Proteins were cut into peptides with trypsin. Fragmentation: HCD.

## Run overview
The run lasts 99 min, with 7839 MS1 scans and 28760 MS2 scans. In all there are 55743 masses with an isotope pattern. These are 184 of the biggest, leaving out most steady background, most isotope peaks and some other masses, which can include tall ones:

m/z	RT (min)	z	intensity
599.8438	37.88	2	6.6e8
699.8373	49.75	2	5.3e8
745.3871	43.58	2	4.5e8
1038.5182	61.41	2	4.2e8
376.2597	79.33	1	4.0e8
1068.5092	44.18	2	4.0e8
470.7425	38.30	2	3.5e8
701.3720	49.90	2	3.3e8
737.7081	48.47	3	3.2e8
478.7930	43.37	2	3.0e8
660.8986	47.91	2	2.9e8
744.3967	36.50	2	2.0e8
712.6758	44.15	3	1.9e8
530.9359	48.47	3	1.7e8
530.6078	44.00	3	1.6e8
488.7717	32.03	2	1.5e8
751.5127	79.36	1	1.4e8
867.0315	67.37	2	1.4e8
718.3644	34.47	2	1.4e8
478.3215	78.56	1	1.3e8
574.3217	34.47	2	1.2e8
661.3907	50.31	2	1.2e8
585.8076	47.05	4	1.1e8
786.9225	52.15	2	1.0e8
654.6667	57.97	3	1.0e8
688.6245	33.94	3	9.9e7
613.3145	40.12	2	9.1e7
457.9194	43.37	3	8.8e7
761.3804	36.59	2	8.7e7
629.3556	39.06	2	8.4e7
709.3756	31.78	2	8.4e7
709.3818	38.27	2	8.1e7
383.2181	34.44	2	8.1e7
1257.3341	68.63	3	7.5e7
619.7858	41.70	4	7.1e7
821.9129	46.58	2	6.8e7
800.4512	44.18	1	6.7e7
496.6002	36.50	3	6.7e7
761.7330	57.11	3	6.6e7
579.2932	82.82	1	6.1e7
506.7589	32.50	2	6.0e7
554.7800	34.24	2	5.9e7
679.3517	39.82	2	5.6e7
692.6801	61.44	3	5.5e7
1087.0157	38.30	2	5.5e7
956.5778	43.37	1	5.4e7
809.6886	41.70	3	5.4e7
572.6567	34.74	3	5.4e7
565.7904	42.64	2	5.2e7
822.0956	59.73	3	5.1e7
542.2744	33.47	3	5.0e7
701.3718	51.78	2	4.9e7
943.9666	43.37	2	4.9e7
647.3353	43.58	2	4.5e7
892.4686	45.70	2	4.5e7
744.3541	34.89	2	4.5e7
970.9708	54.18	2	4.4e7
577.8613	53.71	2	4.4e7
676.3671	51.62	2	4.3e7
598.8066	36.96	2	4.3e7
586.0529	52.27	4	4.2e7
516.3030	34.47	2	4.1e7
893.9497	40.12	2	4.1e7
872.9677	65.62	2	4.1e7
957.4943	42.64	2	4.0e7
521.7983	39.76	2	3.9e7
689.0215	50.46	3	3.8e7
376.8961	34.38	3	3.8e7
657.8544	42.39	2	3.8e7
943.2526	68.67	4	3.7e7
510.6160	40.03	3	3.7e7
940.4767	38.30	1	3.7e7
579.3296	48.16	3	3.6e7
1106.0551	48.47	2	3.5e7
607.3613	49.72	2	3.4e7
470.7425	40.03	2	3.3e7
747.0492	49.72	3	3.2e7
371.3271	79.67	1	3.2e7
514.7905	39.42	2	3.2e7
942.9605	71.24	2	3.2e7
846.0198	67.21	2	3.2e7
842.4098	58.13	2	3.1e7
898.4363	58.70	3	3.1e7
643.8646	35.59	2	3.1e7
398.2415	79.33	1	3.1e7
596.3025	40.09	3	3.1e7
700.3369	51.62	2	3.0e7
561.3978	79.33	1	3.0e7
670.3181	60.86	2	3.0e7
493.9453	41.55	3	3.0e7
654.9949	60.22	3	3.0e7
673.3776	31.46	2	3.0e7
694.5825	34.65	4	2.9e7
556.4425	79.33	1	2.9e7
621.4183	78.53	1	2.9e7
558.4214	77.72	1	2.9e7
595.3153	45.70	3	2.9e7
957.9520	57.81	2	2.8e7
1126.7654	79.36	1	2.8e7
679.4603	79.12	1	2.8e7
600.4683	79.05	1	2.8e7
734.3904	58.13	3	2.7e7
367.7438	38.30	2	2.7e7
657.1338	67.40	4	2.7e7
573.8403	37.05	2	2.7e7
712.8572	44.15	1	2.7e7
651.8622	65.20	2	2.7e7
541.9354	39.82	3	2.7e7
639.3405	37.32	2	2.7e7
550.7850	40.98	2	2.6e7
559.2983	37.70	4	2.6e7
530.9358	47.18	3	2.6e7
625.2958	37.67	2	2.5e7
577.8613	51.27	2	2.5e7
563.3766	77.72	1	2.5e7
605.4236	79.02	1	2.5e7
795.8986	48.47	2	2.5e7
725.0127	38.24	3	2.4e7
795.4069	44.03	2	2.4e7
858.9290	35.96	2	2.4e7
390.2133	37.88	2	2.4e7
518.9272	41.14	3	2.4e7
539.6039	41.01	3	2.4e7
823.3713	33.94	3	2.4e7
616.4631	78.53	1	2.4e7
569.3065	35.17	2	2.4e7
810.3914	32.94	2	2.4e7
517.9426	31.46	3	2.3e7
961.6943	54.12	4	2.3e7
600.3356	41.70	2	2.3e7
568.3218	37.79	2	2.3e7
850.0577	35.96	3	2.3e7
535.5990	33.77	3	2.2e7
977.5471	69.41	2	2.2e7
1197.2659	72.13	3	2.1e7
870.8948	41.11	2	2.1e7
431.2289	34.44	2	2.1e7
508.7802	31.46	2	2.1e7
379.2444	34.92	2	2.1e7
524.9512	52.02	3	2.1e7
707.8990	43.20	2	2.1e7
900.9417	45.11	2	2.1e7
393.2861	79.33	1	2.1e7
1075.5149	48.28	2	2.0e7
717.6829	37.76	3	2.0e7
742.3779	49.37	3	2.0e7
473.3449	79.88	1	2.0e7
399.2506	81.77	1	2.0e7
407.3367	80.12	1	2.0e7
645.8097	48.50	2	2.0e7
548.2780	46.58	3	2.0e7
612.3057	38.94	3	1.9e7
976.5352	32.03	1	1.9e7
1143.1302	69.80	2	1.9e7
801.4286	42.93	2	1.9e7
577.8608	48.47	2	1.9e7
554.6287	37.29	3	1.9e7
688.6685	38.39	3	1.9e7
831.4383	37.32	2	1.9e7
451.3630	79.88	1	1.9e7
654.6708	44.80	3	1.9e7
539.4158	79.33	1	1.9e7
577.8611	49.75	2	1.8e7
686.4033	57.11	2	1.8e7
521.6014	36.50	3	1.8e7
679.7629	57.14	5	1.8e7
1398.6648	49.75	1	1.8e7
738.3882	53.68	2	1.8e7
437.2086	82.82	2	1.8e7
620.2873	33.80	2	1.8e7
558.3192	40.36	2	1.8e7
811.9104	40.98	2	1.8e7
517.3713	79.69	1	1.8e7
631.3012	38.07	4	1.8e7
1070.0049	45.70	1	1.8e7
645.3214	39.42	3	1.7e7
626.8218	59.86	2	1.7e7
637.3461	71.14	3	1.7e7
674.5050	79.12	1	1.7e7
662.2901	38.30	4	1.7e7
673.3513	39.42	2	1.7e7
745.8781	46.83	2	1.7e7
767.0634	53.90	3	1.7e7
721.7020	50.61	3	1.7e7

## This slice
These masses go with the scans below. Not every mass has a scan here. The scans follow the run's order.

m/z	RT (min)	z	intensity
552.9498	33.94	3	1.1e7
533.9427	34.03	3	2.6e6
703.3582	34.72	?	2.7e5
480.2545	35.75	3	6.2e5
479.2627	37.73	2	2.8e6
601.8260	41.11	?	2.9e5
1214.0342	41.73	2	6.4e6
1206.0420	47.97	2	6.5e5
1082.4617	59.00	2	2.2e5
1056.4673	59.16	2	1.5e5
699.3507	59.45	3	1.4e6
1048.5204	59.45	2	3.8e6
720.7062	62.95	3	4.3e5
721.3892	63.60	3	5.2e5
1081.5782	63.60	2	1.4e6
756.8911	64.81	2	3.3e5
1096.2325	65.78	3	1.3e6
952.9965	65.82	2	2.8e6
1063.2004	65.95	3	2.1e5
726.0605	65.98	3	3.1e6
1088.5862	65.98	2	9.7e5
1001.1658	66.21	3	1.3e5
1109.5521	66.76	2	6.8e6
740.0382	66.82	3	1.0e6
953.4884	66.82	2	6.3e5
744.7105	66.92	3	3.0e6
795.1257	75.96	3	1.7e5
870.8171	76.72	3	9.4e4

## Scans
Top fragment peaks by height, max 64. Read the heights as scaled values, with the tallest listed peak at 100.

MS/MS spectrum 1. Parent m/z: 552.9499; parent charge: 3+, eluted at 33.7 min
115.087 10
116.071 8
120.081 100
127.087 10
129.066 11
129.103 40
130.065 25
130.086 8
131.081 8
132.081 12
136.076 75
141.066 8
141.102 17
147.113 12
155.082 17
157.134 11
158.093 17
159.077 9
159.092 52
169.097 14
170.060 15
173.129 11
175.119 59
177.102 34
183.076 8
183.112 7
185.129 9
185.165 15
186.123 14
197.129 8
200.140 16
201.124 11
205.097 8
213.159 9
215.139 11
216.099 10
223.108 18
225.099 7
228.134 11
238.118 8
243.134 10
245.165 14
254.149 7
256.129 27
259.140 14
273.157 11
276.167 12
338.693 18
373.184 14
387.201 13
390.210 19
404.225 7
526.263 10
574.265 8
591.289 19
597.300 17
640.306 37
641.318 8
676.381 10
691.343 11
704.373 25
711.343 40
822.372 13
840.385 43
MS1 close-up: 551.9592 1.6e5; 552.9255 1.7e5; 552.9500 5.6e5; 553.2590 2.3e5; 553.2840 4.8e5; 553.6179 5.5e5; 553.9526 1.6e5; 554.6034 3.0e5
Ranked matches:
1. GFSK[+57.0215]NILEASYNTR (0.50)
2. [+57.0215]-GFSKNILEASYNTR (0.25)
The fragments leave the site open.
Assigned peaks under the best match: 120.081 (immonium F) | 131.081 (internal-AS-CO) | 136.076 (immonium Y) | 141.066 (internal-AS-H2O) | 158.093 (y1-NH3) | 159.077 (internal-AS) | 175.119 (y1) | 177.102 (a2) | 200.140 (internal-NI-CO) | 205.097 (b2) | 215.139 (internal-LE-CO) | 216.099 (internal-NT) | 228.134 (internal-NI) | 243.134 (internal-LE) | 259.140 (y2-NH3) | 273.157 (internal-SK[+57.0215]) | 276.167 (y2) | 373.184 (y3-NH3) | 387.201 (internal-SK[+57.0215]N) | 390.210 (y3) | 574.265 (b5-NH3) | 591.289 (b5) | 640.306 (y5) | 676.381 (a6) | 691.343 (b12(2+)) | 704.373 (b6) | 711.343 (y6) | 822.372 (y7-H2O) | 840.385 (y7)

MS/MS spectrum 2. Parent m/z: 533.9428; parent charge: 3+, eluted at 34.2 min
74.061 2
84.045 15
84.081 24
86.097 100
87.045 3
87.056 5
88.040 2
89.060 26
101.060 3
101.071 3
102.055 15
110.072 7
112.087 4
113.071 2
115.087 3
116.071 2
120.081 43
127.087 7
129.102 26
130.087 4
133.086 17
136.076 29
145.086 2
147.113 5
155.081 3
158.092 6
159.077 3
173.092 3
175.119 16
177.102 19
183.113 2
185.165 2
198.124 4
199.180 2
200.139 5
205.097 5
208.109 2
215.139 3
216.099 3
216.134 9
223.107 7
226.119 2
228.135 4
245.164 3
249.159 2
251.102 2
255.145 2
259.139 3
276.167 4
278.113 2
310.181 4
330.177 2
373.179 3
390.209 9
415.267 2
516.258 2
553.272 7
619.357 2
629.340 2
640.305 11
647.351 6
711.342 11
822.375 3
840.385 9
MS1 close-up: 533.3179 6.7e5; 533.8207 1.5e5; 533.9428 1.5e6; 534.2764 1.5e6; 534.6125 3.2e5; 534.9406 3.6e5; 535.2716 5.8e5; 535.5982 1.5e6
Ranked matches:
1. GFSKNILEASYNTR (0.99)
Assigned peaks: 74.061 (immonium T) | 84.045 (immonium E-H2O) | 84.081 (immonium K-NH3) | 86.097 (immonium L/I) | 87.056 (immonium N) | 102.055 (immonium E) | 112.087 (immonium R-NH3) | 120.081 (immonium F) | 136.076 (immonium Y) | 158.092 (y1-NH3) | 159.077 (internal-AS) | 175.119 (y1) | 177.102 (a2) | 198.124 (internal-SK-H2O) | 200.139 (internal-NI-CO) | 205.097 (b2) | 216.099 (internal-NT) | 216.134 (internal-SK) | 223.107 (internal-SY-CO) | 228.135 (internal-NI) | 251.102 (internal-SY) | 259.139 (y2-NH3) | 276.167 (y2) | 278.113 (internal-YN) | 330.177 (internal-SKN) | 373.179 (y3-NH3) | 390.209 (y3) | 516.258 (b5-H2O) | 553.272 (y4) | 619.357 (a6) | 629.340 (b6-H2O) | 640.305 (y5) | 647.351 (b6) | 711.342 (y6) | 822.375 (y7-H2O) | 840.385 (y7)

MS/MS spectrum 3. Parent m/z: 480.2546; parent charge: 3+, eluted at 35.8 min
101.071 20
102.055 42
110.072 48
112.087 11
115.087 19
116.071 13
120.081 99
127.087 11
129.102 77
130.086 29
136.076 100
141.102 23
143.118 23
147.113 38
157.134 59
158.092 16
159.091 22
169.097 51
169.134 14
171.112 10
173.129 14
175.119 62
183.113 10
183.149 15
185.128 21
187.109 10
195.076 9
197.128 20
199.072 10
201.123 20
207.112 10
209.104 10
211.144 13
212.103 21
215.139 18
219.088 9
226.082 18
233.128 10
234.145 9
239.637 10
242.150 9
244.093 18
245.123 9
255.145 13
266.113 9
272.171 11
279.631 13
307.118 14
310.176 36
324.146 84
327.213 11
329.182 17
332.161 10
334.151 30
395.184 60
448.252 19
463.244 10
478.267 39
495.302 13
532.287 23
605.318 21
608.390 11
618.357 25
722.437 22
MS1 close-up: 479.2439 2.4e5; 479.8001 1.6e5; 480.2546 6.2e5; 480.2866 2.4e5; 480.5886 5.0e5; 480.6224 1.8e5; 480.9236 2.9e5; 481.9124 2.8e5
Ranked matches:
1. WHAPLIENPAYK (0.99)
Assigned peaks: 102.055 (immonium E) | 110.072 (immonium H) | 129.102 (y1-H2O) | 130.086 (y1-NH3) | 136.076 (immonium Y) | 147.113 (y1) | 159.091 (immonium W) | 239.637 (y4(2+)) | 310.176 (y2) | 324.146 (b2) | 332.161 (internal-PAY) | 395.184 (b3) | 478.267 (y4) | 605.318 (b5)

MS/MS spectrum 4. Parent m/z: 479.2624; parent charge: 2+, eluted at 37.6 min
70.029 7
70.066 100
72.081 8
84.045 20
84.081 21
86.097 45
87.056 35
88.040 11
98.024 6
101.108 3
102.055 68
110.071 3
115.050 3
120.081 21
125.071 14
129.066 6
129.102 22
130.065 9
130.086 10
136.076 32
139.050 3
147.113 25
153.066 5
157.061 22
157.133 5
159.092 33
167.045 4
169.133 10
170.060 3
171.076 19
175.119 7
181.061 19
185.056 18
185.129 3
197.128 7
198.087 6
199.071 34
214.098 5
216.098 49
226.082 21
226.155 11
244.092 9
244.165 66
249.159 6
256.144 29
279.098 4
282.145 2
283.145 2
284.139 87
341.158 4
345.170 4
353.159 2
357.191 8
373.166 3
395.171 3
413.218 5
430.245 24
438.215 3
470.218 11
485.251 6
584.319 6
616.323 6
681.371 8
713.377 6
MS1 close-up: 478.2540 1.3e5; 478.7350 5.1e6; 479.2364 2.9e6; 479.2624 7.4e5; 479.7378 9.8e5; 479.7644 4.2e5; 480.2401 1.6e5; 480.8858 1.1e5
Ranked matches:
1. TNHFTIPK (0.30)
Assigned peaks: 70.066 (immonium P) | 84.081 (immonium K-NH3) | 86.097 (immonium L/I) | 87.056 (immonium N) | 101.108 (immonium K) | 110.071 (immonium H) | 120.081 (immonium F) | 129.102 (y1-H2O) | 130.086 (y1-NH3) | 147.113 (y1) | 198.087 (b2-H2O) | 199.071 (b2-NH3) | 216.098 (b2) | 226.155 (y2-H2O) | 244.165 (y2) | 353.159 (b3)

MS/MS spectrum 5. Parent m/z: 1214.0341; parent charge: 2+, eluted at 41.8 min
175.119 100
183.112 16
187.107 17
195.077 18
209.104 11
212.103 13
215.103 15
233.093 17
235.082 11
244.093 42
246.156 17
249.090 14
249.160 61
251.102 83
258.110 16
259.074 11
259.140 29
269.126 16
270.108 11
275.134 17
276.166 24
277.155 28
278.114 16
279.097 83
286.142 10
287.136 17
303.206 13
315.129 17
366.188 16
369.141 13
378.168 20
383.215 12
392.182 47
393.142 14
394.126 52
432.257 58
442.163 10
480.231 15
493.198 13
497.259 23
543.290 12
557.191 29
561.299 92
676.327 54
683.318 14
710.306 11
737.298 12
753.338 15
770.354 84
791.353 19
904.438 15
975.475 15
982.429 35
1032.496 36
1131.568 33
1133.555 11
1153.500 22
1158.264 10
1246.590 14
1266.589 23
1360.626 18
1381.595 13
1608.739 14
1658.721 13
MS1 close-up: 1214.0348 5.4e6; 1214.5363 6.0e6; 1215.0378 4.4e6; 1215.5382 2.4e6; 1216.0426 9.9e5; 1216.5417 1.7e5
Ranked matches:
1. AADQM[+15.9949]TGQTFNDVGALDDEGVTR (0.90)
Assigned peaks: 175.119 (y1) | 258.110 (b3) | 259.140 (y2-NH3) | 269.126 (internal-TGQ-H2O) | 276.166 (y2) | 286.142 (internal-EGV) | 287.136 (internal-TGQ) | 315.129 (internal-ADQ) | 369.141 (b4-NH3) | 432.257 (y4) | 543.290 (y5-H2O) | 561.299 (y5) | 676.327 (y6) | 791.353 (y7) | 904.438 (y8) | 975.475 (y9) | 1032.496 (y10) | 1131.568 (y11) | 1246.590 (y12) | 1360.626 (y13) | 1608.739 (y15)

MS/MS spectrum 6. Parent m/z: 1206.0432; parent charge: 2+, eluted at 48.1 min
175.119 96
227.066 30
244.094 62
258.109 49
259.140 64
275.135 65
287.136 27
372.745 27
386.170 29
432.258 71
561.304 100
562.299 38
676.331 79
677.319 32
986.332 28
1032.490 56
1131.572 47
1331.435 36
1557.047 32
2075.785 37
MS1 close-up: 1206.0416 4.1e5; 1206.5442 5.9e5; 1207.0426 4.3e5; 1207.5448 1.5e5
Compared with scan 5, this peptide measures about 15.98 Da lighter. Recurring here: scan 5's b3, y1, y4, y5, y6, y10 and y11.
Ranked matches:
1. AADQMTGQTFNDVGALDDEGVTR (0.90)
Assigned peaks: 175.119 (y1) | 244.094 (internal-DQ) | 258.109 (b3) | 259.140 (y2-NH3) | 287.136 (internal-TGQ) | 386.170 (b4) | 432.258 (y4) | 561.304 (y5) | 676.331 (y6) | 1032.490 (y10) | 1131.572 (y11)

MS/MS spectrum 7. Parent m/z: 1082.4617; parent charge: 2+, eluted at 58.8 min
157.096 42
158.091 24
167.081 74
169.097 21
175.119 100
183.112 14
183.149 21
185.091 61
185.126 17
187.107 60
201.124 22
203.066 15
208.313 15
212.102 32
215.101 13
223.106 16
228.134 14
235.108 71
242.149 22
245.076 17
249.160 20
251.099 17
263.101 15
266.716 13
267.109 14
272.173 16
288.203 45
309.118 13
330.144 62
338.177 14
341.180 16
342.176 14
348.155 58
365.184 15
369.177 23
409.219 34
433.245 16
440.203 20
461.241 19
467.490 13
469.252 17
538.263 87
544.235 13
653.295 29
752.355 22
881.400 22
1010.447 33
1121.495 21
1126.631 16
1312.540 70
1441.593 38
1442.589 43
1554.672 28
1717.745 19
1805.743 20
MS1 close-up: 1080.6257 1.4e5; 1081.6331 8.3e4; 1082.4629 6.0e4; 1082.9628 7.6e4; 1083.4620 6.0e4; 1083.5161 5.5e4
Ranked matches:
1. DFPSYLEC[+71.0371]QEEVDEAYR (0.75)
Assigned peaks: 158.091 (y1-NH3) | 175.119 (y1) | 235.108 (a2) | 263.101 (b2) | 330.144 (internal-PSY-H2O) | 338.177 (y2) | 348.155 (internal-PSY) | 409.219 (y3) | 461.241 (internal-PSYL) | 538.263 (y4) | 653.295 (y5) | 752.355 (y6) | 881.400 (y7) | 1010.447 (y8) | 1312.540 (y10) | 1441.593 (y11) | 1442.589 (y11 M+1) | 1554.672 (y12) | 1717.745 (y13)

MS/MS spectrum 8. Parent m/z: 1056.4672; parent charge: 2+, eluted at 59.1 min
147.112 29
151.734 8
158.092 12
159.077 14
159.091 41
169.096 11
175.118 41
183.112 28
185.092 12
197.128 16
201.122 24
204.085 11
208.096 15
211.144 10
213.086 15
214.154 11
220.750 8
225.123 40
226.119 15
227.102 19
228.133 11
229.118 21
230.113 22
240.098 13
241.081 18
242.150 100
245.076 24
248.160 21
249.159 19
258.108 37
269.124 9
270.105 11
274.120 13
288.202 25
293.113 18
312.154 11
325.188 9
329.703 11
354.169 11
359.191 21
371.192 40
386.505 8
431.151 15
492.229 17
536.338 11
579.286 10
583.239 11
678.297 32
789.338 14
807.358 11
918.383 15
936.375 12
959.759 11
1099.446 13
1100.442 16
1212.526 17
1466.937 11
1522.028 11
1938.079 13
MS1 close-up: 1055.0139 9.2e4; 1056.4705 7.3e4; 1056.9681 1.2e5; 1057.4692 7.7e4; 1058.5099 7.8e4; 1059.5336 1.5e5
Ranked matches:
1. LQEVEDWLYEEGEDETK (0.99)
Assigned peaks: 147.112 (y1) | 159.091 (immonium W) | 214.154 (a2) | 225.123 (b2-NH3) | 242.150 (b2) | 248.160 (y2) | 354.169 (b3-NH3) | 359.191 (y3-H2O) | 371.192 (b3) | 492.229 (y4) | 678.297 (y6) | 936.375 (y8) | 1099.446 (y9) | 1100.442 (y9 M+1) | 1212.526 (y10)

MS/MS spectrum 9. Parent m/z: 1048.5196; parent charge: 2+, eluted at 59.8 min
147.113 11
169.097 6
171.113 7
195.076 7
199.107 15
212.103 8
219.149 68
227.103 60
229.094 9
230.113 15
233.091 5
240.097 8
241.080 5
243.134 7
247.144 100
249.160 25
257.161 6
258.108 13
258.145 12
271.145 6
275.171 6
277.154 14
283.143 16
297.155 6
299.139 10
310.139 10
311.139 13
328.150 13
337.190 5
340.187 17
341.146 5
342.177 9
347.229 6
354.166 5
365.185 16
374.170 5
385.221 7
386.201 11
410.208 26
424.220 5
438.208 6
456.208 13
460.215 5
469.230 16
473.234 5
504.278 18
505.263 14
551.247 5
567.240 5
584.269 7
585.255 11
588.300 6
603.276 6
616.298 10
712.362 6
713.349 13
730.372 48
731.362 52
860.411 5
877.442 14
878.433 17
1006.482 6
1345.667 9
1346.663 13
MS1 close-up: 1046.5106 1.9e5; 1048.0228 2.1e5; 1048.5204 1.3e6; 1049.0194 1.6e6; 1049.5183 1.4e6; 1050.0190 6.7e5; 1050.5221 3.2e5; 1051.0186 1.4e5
Ranked matches:
1. VFYLGGNPEIEFPETQQK (0.99)
Assigned peaks: 147.113 (y1) | 219.149 (a2) | 229.094 (internal-GGN) | 247.144 (b2) | 257.161 (y2-H2O) | 258.145 (y2-NH3) | 275.171 (y2) | 310.139 (internal-PET-H2O) | 328.150 (internal-PET) | 340.187 (internal-PEI) | 341.146 (internal-NPE) | 342.177 (internal-LGGN) | 374.170 (internal-EFP) | 385.221 (y3-H2O) | 386.201 (y3-NH3) | 410.208 (b3) | 424.220 (internal-FYL) | 456.208 (internal-PETQ) | 469.230 (internal-PEIE) | 504.278 (y4) | 584.269 (internal-PETQQ) | 616.298 (y5-NH3) | 712.362 (y6-H2O) | 713.349 (y6-NH3) | 730.372 (y6) | 860.411 (y7-NH3) | 877.442 (y7) | 1006.482 (y8) | 1345.667 (y11) | 1346.663 (y11 M+1)

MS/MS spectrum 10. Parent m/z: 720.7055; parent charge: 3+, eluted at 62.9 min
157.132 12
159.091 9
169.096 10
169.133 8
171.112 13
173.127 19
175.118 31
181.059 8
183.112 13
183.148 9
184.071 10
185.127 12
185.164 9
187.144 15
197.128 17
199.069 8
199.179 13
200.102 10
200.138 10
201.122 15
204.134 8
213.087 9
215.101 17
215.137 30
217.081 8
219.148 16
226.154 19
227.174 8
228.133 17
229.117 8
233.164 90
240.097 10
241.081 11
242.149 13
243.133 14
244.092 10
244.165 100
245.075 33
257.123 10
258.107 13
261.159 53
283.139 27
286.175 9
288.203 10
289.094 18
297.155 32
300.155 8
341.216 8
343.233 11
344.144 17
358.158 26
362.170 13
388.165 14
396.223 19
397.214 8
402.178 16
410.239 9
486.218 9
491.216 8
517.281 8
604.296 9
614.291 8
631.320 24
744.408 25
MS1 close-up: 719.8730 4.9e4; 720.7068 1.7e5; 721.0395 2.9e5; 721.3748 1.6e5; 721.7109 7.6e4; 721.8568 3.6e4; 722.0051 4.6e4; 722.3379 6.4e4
Ranked matches:
1. IFVDELGAQENSLINC[+71.0371]VPK (0.40)
Assigned peaks: 226.154 (y2-H2O) | 233.164 (a2) | 242.149 (internal-LGA) | 244.165 (y2) | 257.123 (internal-GAQ) | 261.159 (b2) | 300.155 (internal-ELG) | 341.216 (internal-LIN) | 343.233 (y3) | 344.144 (internal-VDE) | 358.158 (internal-DEL) | 362.170 (internal-FVD) | 388.165 (internal-NC[+71.0371]V) | 402.178 (internal-INC[+71.0371]) | 491.216 (internal-FVDE) | 517.281 (y4) | 604.296 (b5) | 614.291 (y5-NH3) | 631.320 (y5) | 744.408 (y6)

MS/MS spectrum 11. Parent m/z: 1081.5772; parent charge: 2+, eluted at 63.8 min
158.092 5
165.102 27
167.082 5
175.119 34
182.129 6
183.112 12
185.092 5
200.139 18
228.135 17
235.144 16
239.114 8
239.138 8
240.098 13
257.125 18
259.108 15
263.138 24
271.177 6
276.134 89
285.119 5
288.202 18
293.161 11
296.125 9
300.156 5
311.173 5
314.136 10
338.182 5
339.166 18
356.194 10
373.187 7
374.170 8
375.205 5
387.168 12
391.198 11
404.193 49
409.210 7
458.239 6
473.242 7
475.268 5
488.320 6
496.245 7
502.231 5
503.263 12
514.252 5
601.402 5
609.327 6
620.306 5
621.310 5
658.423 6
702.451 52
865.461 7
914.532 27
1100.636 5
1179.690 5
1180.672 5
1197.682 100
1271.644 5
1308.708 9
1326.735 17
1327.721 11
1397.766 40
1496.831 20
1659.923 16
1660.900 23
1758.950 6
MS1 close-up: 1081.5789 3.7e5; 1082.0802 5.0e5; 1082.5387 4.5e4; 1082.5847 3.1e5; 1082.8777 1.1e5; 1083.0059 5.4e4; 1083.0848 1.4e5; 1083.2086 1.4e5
Ranked matches:
1. FQQVYVAEPSVPDTISILR (0.99)
Assigned peaks: 158.092 (y1-NH3) | 167.082 (internal-PS-H2O) | 175.119 (y1) | 185.092 (internal-PS) | 200.139 (internal-QV-CO) | 228.135 (internal-QV) | 235.144 (internal-VY-CO) | 257.125 (internal-QQ) | 259.108 (b2-NH3) | 263.138 (internal-VY) | 271.177 (y2-NH3) | 276.134 (b2) | 288.202 (y2) | 296.125 (internal-EPS-H2O) | 300.156 (internal-VAE) | 314.136 (internal-EPS) | 356.194 (internal-QQV) | 387.168 (b3-NH3) | 391.198 (internal-QVY) | 404.193 (b3) | 475.268 (a4) | 488.320 (y4) | 503.263 (b4) | 514.252 (internal-PDTIS) | 601.402 (y5) | 702.451 (y6) | 914.532 (y8) | 1100.636 (y10) | 1179.690 (y11-H2O) | 1180.672 (y11-NH3) | 1197.682 (y11) | 1308.708 (y12-H2O) | 1326.735 (y12) | 1397.766 (y13) | 1496.831 (y14) | 1758.950 (y16)

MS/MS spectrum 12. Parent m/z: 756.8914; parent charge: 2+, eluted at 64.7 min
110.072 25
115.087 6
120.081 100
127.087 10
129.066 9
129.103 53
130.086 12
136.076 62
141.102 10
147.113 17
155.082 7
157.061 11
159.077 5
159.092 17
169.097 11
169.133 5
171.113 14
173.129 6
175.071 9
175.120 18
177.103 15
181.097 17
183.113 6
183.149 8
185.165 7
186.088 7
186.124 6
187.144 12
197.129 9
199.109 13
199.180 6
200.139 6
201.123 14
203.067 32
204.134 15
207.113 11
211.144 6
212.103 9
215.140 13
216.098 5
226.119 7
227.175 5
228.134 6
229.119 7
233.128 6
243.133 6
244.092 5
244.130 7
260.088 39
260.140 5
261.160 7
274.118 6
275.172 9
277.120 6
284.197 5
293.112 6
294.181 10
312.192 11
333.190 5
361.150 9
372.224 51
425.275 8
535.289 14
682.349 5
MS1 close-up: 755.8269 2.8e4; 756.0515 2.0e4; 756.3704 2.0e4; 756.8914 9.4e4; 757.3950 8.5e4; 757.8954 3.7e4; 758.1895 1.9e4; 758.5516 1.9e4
Ranked matches:
1. SDGFPTLLFYPAGK (0.80)
2. SDGFPTIIFYPAGK (0.15)
The I/L forms fit the peaks equally well.
Assigned peaks under the best match: 120.081 (immonium F) | 129.066 (internal-AG) | 129.103 (y1-H2O) | 130.086 (y1-NH3) | 136.076 (immonium Y) | 141.102 (internal-PA-CO) | 147.113 (y1) | 169.097 (internal-PA) | 171.113 (internal-PT-CO) | 175.071 (a2) | 181.097 (internal-PT-H2O) | 186.124 (y2-H2O) | 187.144 (internal-TL-CO) | 197.129 (internal-TL-H2O) | 199.109 (internal-PT) | 199.180 (internal-LL-CO) | 203.067 (b2) | 204.134 (y2) | 215.140 (internal-TL) | 226.119 (internal-PAG) | 227.175 (internal-LL) | 260.088 (b3) | 261.160 (internal-LF) | 275.172 (y3) | 294.181 (internal-PTL-H2O) | 312.192 (internal-PTL) | 372.224 (y4) | 425.275 (internal-PTLL) | 535.289 (y5)

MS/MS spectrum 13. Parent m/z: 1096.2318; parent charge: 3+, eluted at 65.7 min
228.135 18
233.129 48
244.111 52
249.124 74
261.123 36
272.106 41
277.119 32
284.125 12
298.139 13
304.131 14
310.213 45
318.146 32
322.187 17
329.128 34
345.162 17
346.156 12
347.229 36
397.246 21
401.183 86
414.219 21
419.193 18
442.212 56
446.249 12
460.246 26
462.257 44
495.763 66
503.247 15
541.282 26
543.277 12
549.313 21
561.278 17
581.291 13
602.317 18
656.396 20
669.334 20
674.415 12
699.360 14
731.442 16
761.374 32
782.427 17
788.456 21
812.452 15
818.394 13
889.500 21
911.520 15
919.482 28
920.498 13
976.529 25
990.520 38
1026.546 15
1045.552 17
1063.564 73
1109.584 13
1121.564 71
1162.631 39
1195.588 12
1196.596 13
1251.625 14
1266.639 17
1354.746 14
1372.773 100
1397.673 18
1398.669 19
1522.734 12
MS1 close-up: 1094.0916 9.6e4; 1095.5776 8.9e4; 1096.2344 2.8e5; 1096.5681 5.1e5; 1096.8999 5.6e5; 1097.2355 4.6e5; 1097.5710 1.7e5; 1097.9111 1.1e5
Ranked matches:
1. FEPC[+71.0371]GLVQLHAMPYGTVPIVSSTGGLVDTVK (0.35)
Assigned peaks: 228.135 (internal-GGL) | 249.124 (a2) | 277.119 (b2) | 310.213 (internal-VPI) | 318.146 (internal-PYG) | 322.187 (internal-LHA) | 329.128 (internal-PC[+71.0371]G) | 345.162 (internal-C[+71.0371]GL) | 347.229 (y3) | 397.246 (internal-PIVS) | 419.193 (internal-PYGT) | 442.212 (internal-PC[+71.0371]GL) | 462.257 (y4) | 541.282 (internal-PC[+71.0371]GLV) | 656.396 (y6-H2O) | 674.415 (y6) | 731.442 (y7) | 788.456 (y8) | 889.500 (y9) | 976.529 (y10) | 1045.552 (y11-H2O) | 1063.564 (y11) | 1162.631 (y12) | 1195.588 (b10) | 1196.596 (b10 M+1) | 1266.639 (b11) | 1354.746 (y14-H2O) | 1372.773 (y14) | 1397.673 (b12) | 1398.669 (b12 M+1)

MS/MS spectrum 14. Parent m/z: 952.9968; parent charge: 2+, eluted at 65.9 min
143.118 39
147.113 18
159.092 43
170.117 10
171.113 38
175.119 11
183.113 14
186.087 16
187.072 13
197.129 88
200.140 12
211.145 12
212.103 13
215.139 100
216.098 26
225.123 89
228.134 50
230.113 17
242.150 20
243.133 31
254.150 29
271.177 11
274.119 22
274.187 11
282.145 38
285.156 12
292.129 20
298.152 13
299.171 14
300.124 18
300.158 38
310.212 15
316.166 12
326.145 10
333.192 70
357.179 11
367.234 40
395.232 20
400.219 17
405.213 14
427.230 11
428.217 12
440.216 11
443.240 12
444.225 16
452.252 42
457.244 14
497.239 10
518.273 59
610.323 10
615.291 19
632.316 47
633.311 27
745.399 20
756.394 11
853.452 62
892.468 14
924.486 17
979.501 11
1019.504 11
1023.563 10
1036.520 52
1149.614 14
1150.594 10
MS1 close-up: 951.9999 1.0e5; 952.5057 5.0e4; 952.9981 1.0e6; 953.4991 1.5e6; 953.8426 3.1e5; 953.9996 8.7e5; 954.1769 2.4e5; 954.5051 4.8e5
Ranked matches:
1. EIGLGATNIGSFINGQWK (0.99)
Assigned peaks: 143.118 (internal-IG-CO) | 147.113 (y1) | 159.092 (immonium W) | 171.113 (internal-IG) | 186.087 (internal-GQ) | 200.140 (internal-NI-CO) | 212.103 (internal-GAT-H2O) | 215.139 (a2) | 216.098 (internal-TN) | 225.123 (b2-H2O) | 228.134 (internal-NI) | 230.113 (internal-GAT) | 242.150 (internal-LGA) | 243.133 (b2) | 274.119 (internal-GSF-H2O) | 282.145 (b3-H2O) | 285.156 (internal-NIG) | 292.129 (internal-GSF) | 299.171 (internal-GLGA) | 300.158 (b3) | 316.166 (y2-NH3) | 333.192 (y2) | 395.232 (b4-H2O) | 400.219 (internal-ATNI) | 405.213 (internal-IGSF) | 443.240 (y3-H2O) | 444.225 (y3-NH3) | 452.252 (b5-H2O) | 518.273 (y4) | 615.291 (y5-NH3) | 632.316 (y5) | 745.399 (y6) | 756.394 (b8) | 892.468 (y7) | 979.501 (y8) | 1019.504 (y9-NH3) | 1036.520 (y9) | 1149.614 (y10)

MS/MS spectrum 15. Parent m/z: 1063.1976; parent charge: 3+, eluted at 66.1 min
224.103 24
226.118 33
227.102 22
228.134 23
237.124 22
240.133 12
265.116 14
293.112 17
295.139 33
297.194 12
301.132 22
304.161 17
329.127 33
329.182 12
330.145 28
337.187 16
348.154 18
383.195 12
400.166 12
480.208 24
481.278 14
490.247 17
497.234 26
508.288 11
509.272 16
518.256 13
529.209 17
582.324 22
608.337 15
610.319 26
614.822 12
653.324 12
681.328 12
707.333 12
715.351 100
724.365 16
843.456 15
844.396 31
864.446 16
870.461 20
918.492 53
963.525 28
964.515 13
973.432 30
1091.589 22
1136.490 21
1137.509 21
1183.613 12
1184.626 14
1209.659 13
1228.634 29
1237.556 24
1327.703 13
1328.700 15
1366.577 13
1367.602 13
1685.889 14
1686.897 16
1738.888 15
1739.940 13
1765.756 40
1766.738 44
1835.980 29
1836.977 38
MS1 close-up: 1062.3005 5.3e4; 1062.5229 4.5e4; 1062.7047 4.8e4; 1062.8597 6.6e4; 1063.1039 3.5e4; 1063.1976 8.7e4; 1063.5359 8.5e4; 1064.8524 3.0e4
Ranked matches:
1. WGSN[+0.9840]AFDNM[+15.9949]LVVPPGSGIVHQVNLEYLGR via the M+1 peak (0.45)
2. WGSNAFDN[+0.9840]M[+15.9949]LVVPPGSGIVHQVNLEYLGR via the M+1 peak (0.25)
3. WGSNAFDNM[+15.9949]LVVPPGSGIVHQVNLEYLGR via the M+2 peak (0.15)
4. W[+15.9949]GSNAFDNMLVVPPGSGIVHQVNLEYLGR via the M+2 peak (0.10)
Assigned peaks under the best match: 508.288 (y4) | 614.822 (y10(2+)) | 864.446 (y7) | 918.492 (y17(2+)) | 963.525 (y8) | 1091.589 (y9) | 1228.634 (y10) | 1327.703 (y11) | 1328.700 (y11 M+1) | 1835.980 (y17) | 1836.977 (y17 M+1)

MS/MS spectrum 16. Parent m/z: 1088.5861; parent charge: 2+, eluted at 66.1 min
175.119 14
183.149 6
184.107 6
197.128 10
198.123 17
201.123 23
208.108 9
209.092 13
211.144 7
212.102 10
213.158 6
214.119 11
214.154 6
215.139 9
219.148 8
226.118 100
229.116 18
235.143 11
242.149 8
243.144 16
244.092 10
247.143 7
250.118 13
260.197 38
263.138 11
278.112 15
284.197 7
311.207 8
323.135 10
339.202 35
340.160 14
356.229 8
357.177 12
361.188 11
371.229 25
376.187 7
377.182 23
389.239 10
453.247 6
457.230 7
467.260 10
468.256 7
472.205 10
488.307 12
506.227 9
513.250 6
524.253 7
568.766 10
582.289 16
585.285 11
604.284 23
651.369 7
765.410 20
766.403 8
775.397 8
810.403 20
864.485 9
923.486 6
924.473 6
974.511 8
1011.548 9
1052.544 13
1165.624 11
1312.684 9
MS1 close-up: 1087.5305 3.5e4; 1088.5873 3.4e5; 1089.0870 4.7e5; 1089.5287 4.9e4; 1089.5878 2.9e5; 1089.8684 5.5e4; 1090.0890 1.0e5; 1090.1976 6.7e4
Ranked matches:
1. KNPQLQDLDIFVNYVEIK (0.99)
Assigned peaks: 226.118 (b2-NH3) | 243.144 (b2) | 260.197 (y2) | 339.202 (internal-PQL) | 340.160 (internal-NPQ) | 357.177 (internal-LQD) | 361.188 (internal-FVN) | 371.229 (y3-H2O) | 376.187 (internal-DIF) | 377.182 (internal-VNY) | 389.239 (y3) | 453.247 (internal-NPQL) | 457.230 (internal-DLDI) | 467.260 (internal-PQLQ) | 468.256 (b4) | 472.205 (internal-QDLD) | 488.307 (y4) | 506.227 (internal-NYVE) | 524.253 (internal-FVNY) | 582.289 (internal-PQLQD) | 651.369 (y5) | 765.410 (y6) | 864.485 (y7) | 1011.548 (y8) | 1052.544 (b9) | 1165.624 (b10) | 1312.684 (b11)

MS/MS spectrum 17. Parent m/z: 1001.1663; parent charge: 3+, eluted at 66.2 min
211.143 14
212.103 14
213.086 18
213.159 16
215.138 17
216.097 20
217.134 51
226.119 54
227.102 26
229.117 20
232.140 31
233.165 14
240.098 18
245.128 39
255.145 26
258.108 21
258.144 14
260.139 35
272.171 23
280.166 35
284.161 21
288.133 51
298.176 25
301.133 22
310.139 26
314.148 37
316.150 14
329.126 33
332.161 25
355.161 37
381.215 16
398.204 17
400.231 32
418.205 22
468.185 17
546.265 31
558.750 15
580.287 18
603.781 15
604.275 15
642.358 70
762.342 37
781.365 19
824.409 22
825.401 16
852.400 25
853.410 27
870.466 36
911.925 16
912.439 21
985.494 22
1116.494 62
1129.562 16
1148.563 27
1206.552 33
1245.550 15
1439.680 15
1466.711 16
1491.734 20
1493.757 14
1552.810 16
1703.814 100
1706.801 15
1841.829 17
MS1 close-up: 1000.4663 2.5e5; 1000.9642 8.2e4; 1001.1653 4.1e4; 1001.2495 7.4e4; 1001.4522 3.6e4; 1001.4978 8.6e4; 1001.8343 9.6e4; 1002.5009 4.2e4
Ranked matches:
1. FPSLTSLTTAAAHPDTELYDIDIEQPR (0.90)
Assigned peaks: 217.134 (a2) | 245.128 (b2) | 255.145 (y2-NH3) | 272.171 (y2) | 280.166 (internal-PSL-H2O) | 298.176 (internal-PSL) | 314.148 (b3-H2O) | 332.161 (b3) | 355.161 (internal-EQP) | 400.231 (y3) | 642.358 (y5) | 852.400 (y14(2+)) | 870.466 (y7) | 911.925 (y15-H2O(2+)) | 912.439 (y15-NH3(2+)) | 985.494 (y8) | 1148.563 (y9) | 1491.734 (y12) | 1703.814 (y14)

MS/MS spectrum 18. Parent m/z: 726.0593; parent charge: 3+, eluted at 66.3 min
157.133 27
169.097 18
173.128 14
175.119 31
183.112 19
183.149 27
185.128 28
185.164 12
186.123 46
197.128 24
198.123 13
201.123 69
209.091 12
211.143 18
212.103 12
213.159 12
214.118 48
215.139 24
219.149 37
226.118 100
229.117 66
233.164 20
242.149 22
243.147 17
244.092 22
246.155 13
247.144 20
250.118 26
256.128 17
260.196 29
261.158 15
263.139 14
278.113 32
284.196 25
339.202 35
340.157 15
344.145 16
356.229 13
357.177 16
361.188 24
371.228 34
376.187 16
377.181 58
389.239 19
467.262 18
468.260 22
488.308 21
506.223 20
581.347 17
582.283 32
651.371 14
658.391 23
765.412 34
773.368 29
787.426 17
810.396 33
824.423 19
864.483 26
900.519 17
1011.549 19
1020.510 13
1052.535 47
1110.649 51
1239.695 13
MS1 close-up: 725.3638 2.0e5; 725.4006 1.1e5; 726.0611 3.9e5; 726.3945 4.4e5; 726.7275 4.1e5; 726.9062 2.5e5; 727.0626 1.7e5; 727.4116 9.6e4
Same neutral mass as scan 16, in a different charge state and at about the same time. Recurring here: scan 16's b9, y2, y3, y4, y5, y6, y7 and y8.
Ranked matches:
1. KNPQLQDLDIFVNYVEIK (0.99)
Assigned peaks: 226.118 (b2-NH3) | 243.147 (b2) | 260.196 (y2) | 339.202 (internal-PQL) | 344.145 (internal-DLD) | 357.177 (internal-LQD) | 361.188 (internal-FVN) | 371.228 (y3-H2O) | 376.187 (internal-DIF) | 377.181 (internal-VNY) | 389.239 (y3) | 467.262 (internal-PQLQ) | 468.260 (b4) | 488.308 (y4) | 506.223 (internal-NYVE) | 581.347 (b5) | 651.371 (y5) | 765.412 (y6) | 824.423 (b7) | 864.483 (y7) | 1011.549 (y8) | 1052.535 (b9)

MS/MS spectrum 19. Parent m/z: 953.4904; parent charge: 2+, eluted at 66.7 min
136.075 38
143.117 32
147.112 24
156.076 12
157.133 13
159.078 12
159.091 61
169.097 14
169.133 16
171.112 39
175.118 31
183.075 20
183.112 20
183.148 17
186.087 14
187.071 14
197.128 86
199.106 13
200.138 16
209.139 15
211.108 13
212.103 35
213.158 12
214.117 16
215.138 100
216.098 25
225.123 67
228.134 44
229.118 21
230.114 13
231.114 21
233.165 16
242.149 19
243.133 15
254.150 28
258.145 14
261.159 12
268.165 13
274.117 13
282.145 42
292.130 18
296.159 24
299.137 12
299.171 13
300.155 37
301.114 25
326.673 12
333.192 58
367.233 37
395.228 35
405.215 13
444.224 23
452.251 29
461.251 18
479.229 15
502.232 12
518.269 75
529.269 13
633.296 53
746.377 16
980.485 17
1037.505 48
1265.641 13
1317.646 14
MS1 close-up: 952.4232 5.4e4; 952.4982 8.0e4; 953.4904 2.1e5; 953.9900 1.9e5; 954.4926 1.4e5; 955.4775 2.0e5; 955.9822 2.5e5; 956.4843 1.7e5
Relative to scan 14, this peptide measures about 0.99 Da heavier. Recurring here: scan 14's b2, b3, y1, y2 and y4. Shifted by that mass: that scan's y5 to 633.296, y6 to 746.377, y8 to 980.485, y9 to 1037.505.
Ranked matches:
1. EIGLGATNIGSFIN[+0.9840]GQWK (0.99)
Assigned peaks: 143.117 (internal-IG-CO) | 147.112 (y1) | 159.091 (immonium W) | 171.112 (internal-IG) | 186.087 (internal-GQ) | 200.138 (internal-NI-CO) | 212.103 (internal-GAT-H2O) | 215.138 (a2) | 216.098 (internal-TN) | 225.123 (b2-H2O) | 228.134 (internal-NI) | 229.118 (internal-IN[+0.9840]) | 230.114 (internal-GAT) | 233.165 (internal-FI-CO) | 242.149 (internal-LGA) | 243.133 (b2) | 258.145 (internal-IGS) | 261.159 (internal-FI) | 274.117 (internal-GSF-H2O) | 282.145 (b3-H2O) | 292.130 (internal-GSF) | 299.171 (internal-GLGA) | 300.155 (b3) | 301.114 (internal-N[+0.9840]GQ) | 333.192 (y2) | 395.228 (b4-H2O) | 405.215 (internal-IGSF) | 444.224 (y3-NH3) | 452.251 (b5-H2O) | 461.251 (y3) | 518.269 (y4) | 633.296 (y5) | 746.377 (y6) | 980.485 (y8) | 1037.505 (y9)

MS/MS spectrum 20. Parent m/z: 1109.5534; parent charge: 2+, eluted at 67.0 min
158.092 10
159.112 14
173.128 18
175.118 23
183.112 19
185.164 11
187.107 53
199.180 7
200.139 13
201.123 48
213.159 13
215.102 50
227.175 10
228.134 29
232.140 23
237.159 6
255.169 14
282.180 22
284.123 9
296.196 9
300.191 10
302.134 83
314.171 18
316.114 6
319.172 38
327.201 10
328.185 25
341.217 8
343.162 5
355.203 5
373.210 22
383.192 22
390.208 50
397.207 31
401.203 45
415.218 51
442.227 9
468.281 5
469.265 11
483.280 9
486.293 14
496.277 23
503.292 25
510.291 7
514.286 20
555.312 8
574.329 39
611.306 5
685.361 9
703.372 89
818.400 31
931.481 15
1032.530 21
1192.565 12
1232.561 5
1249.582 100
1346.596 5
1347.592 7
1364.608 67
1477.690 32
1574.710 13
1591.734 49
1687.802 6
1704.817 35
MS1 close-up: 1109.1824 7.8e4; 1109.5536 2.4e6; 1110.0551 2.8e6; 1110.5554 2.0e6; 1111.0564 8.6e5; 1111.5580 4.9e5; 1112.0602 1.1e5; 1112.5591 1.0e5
Ranked matches:
1. ISVDVLNLDGC[+57.0215]TIDEALASGR (0.99)
Assigned peaks: 158.092 (y1-NH3) | 159.112 (internal-SV-CO) | 173.128 (a2) | 175.118 (y1) | 183.112 (b2-H2O) | 185.164 (internal-VL-CO) | 187.107 (internal-SV) | 200.139 (internal-LN-CO) | 201.123 (b2) | 213.159 (internal-VL) | 215.102 (internal-VD) | 228.134 (internal-LN) | 232.140 (y2) | 282.180 (b3-H2O) | 284.123 (internal-SVD-H2O) | 300.191 (b3) | 302.134 (internal-SVD) | 314.171 (internal-VDV) | 316.114 (internal-DEA) | 319.172 (y3) | 327.201 (internal-VLN) | 328.185 (internal-DVL) | 341.217 (internal-LNL) | 343.162 (internal-NLD) | 390.208 (y4) | 397.207 (b4-H2O) | 401.203 (internal-SVDV) | 415.218 (b4) | 442.227 (internal-DVLN) | 486.293 (a5) | 496.277 (b5-H2O) | 503.292 (y5) | 514.286 (b5) | 574.329 (y6) | 685.361 (y7-H2O) | 703.372 (y7) | 818.400 (y8) | 931.481 (y9) | 1032.530 (y10) | 1192.565 (y11) | 1232.561 (y12-NH3) | 1249.582 (y12) | 1346.596 (y13-H2O) | 1347.592 (y13-NH3) | 1364.608 (y13) | 1477.690 (y14) | 1574.710 (y15-NH3) | 1591.734 (y15) | 1687.802 (y16-NH3) | 1704.817 (y16)

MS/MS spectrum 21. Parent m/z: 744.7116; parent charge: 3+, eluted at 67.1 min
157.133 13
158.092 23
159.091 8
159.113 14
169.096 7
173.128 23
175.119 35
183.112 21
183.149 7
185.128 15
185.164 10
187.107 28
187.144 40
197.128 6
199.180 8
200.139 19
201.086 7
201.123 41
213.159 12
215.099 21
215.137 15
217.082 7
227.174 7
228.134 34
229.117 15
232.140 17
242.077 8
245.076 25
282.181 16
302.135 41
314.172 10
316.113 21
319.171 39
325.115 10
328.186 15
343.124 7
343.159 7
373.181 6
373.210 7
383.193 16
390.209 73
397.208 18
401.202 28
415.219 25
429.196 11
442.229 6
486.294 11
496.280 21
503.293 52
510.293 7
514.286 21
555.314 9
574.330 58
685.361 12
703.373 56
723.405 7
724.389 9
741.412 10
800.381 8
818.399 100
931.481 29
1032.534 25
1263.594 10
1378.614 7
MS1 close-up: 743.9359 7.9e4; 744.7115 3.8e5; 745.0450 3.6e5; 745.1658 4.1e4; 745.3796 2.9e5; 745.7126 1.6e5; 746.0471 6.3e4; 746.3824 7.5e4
Against scan 20, the neutral mass is about 14.02 Da heavier. Recurring here: scan 20's y3, y4, y5, y6, y7, y8, y9 and y10. Shifted by that mass: scan 20's y12 to 1263.594, y13 to 1378.614.
Ranked matches:
1. ISVDVLNLDGC[+71.0371]TIDEALASGR (0.75)
Assigned peaks: 157.133 (internal-AL-CO) | 158.092 (y1-NH3) | 159.113 (internal-SV-CO) | 169.096 (internal-SV-H2O) | 173.128 (a2) | 175.119 (y1) | 183.112 (b2-H2O) | 185.128 (internal-AL) | 185.164 (internal-VL-CO) | 187.107 (internal-SV) | 187.144 (internal-TI-CO) | 197.128 (internal-TI-H2O) | 200.139 (internal-LN-CO) | 201.086 (internal-EA) | 201.123 (b2) | 213.159 (internal-VL) | 215.137 (internal-TI) | 217.082 (internal-DE-CO) | 228.134 (internal-LN) | 229.117 (internal-LD) | 232.140 (y2) | 245.076 (internal-DE) | 282.181 (b3-H2O) | 302.135 (internal-SVD) | 314.172 (internal-VDV) | 316.113 (internal-DEA) | 319.171 (y3) | 328.186 (internal-DVL) | 343.159 (internal-NLD) | 373.181 (y4-NH3) | 390.209 (y4) | 397.208 (b4-H2O) | 401.202 (internal-SVDV) | 415.219 (b4) | 429.196 (internal-IDEA) | 442.229 (internal-DVLN) | 486.294 (a5) | 496.280 (b5-H2O) | 503.293 (y5) | 514.286 (b5) | 574.330 (y6) | 685.361 (y7-H2O) | 703.373 (y7) | 723.405 (b7-H2O) | 724.389 (b7-NH3) | 741.412 (b7) | 800.381 (y8-H2O) | 818.399 (y8) | 931.481 (y9) | 1032.534 (y10) | 1263.594 (y12) | 1378.614 (y13)

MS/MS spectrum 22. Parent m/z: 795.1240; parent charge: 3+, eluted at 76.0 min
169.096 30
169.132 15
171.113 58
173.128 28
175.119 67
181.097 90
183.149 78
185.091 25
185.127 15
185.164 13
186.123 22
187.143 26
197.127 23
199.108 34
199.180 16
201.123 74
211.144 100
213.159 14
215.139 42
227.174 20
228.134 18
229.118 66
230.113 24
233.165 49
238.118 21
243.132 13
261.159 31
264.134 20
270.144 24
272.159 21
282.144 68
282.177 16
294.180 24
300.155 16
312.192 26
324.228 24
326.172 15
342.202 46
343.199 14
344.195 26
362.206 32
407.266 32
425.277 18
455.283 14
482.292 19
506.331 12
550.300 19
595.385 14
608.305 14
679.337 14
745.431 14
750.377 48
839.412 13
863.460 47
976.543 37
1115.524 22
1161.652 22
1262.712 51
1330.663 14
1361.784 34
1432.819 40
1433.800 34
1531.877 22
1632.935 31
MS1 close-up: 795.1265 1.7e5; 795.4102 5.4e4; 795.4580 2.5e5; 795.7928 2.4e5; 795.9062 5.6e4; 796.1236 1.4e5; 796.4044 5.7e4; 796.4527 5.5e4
Ranked matches:
1. GAPTTPLITVAVTK[+57.0215]LIAEVFER (0.90)
Assigned peaks: 175.119 (y1) | 270.144 (internal-APT) | 272.159 (internal-TVA) | 282.144 (internal-PTT-H2O) | 294.180 (internal-TPL-H2O) | 300.155 (internal-PTT) | 312.192 (internal-TPL) | 324.228 (internal-PLI) | 425.277 (internal-TPLI) | 550.300 (y4) | 595.385 (internal-PLITVA) | 679.337 (y5) | 750.377 (y6) | 863.460 (y7) | 976.543 (y8) | 1161.652 (y9) | 1262.712 (y10) | 1361.784 (y11) | 1432.819 (y12) | 1531.877 (y13) | 1632.935 (y14)

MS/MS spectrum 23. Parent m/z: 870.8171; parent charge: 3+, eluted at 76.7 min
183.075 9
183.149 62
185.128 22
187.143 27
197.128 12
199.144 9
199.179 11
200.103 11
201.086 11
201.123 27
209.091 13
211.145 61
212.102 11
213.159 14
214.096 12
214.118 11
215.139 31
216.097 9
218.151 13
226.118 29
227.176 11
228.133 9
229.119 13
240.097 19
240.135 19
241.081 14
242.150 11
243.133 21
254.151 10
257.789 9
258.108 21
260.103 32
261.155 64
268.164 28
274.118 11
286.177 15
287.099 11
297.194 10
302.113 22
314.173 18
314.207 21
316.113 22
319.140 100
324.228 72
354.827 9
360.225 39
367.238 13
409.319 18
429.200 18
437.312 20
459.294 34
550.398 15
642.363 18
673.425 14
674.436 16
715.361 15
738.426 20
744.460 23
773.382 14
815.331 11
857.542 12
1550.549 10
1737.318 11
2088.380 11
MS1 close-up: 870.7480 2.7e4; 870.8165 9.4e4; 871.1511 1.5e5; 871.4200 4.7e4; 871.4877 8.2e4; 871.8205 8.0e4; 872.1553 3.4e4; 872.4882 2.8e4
Ranked matches:
1. NGFPILIIAEDIEQEALATLVVNK (0.90)
Assigned peaks: 261.155 (y2) | 268.164 (internal-LAT-H2O) | 286.177 (internal-LAT) | 302.113 (b3-NH3) | 314.173 (internal-IAE) | 314.207 (internal-TLV) | 316.113 (internal-AED) | 319.140 (b3) | 324.228 (internal-PIL) | 360.225 (y3) | 429.200 (internal-IAED) | 437.312 (internal-PILI) | 459.294 (y4) | 550.398 (internal-PILII) | 642.363 (b6) | 673.425 (y6) | 744.460 (y7) | 857.542 (y8)

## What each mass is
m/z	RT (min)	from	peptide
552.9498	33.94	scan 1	GFSK[+57.0215]NILEASYNTR (only a guess)
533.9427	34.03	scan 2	GFSKNILEASYNTR
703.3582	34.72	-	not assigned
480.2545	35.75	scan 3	WHAPLIENPAYK
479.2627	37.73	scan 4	TNHFTIPK (only a guess)
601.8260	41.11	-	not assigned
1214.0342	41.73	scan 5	AADQM[+15.9949]TGQTFNDVGALDDEGVTR
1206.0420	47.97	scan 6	AADQMTGQTFNDVGALDDEGVTR
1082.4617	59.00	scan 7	DFPSYLEC[+71.0371]QEEVDEAYR (uncertain)
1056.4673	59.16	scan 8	LQEVEDWLYEEGEDETK
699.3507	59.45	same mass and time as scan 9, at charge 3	VFYLGGNPEIEFPETQQK
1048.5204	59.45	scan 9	VFYLGGNPEIEFPETQQK
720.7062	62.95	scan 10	IFVDELGAQENSLINC[+71.0371]VPK (only a guess)
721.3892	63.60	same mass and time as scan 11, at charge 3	FQQVYVAEPSVPDTISILR
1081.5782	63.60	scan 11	FQQVYVAEPSVPDTISILR
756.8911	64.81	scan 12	SDGFPTLLFYPAGK (I or L uncertain)
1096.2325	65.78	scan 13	FEPC[+71.0371]GLVQLHAMPYGTVPIVSSTGGLVDTVK (only a guess)
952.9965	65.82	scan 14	EIGLGATNIGSFINGQWK
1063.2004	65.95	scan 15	WGSN[+0.9840]AFDNM[+15.9949]LVVPPGSGIVHQVNLEYLGR via the M+1 peak (modification uncertain)
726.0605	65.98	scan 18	KNPQLQDLDIFVNYVEIK
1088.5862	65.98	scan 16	KNPQLQDLDIFVNYVEIK
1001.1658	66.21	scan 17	FPSLTSLTTAAAHPDTELYDIDIEQPR
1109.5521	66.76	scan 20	ISVDVLNLDGC[+57.0215]TIDEALASGR
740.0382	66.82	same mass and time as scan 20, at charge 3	ISVDVLNLDGC[+57.0215]TIDEALASGR
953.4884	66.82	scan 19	EIGLGATNIGSFIN[+0.9840]GQWK
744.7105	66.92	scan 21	ISVDVLNLDGC[+71.0371]TIDEALASGR (uncertain)
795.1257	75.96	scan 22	GAPTTPLITVAVTK[+57.0215]LIAEVFER
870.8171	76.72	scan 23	NGFPILIIAEDIEQEALATLVVNK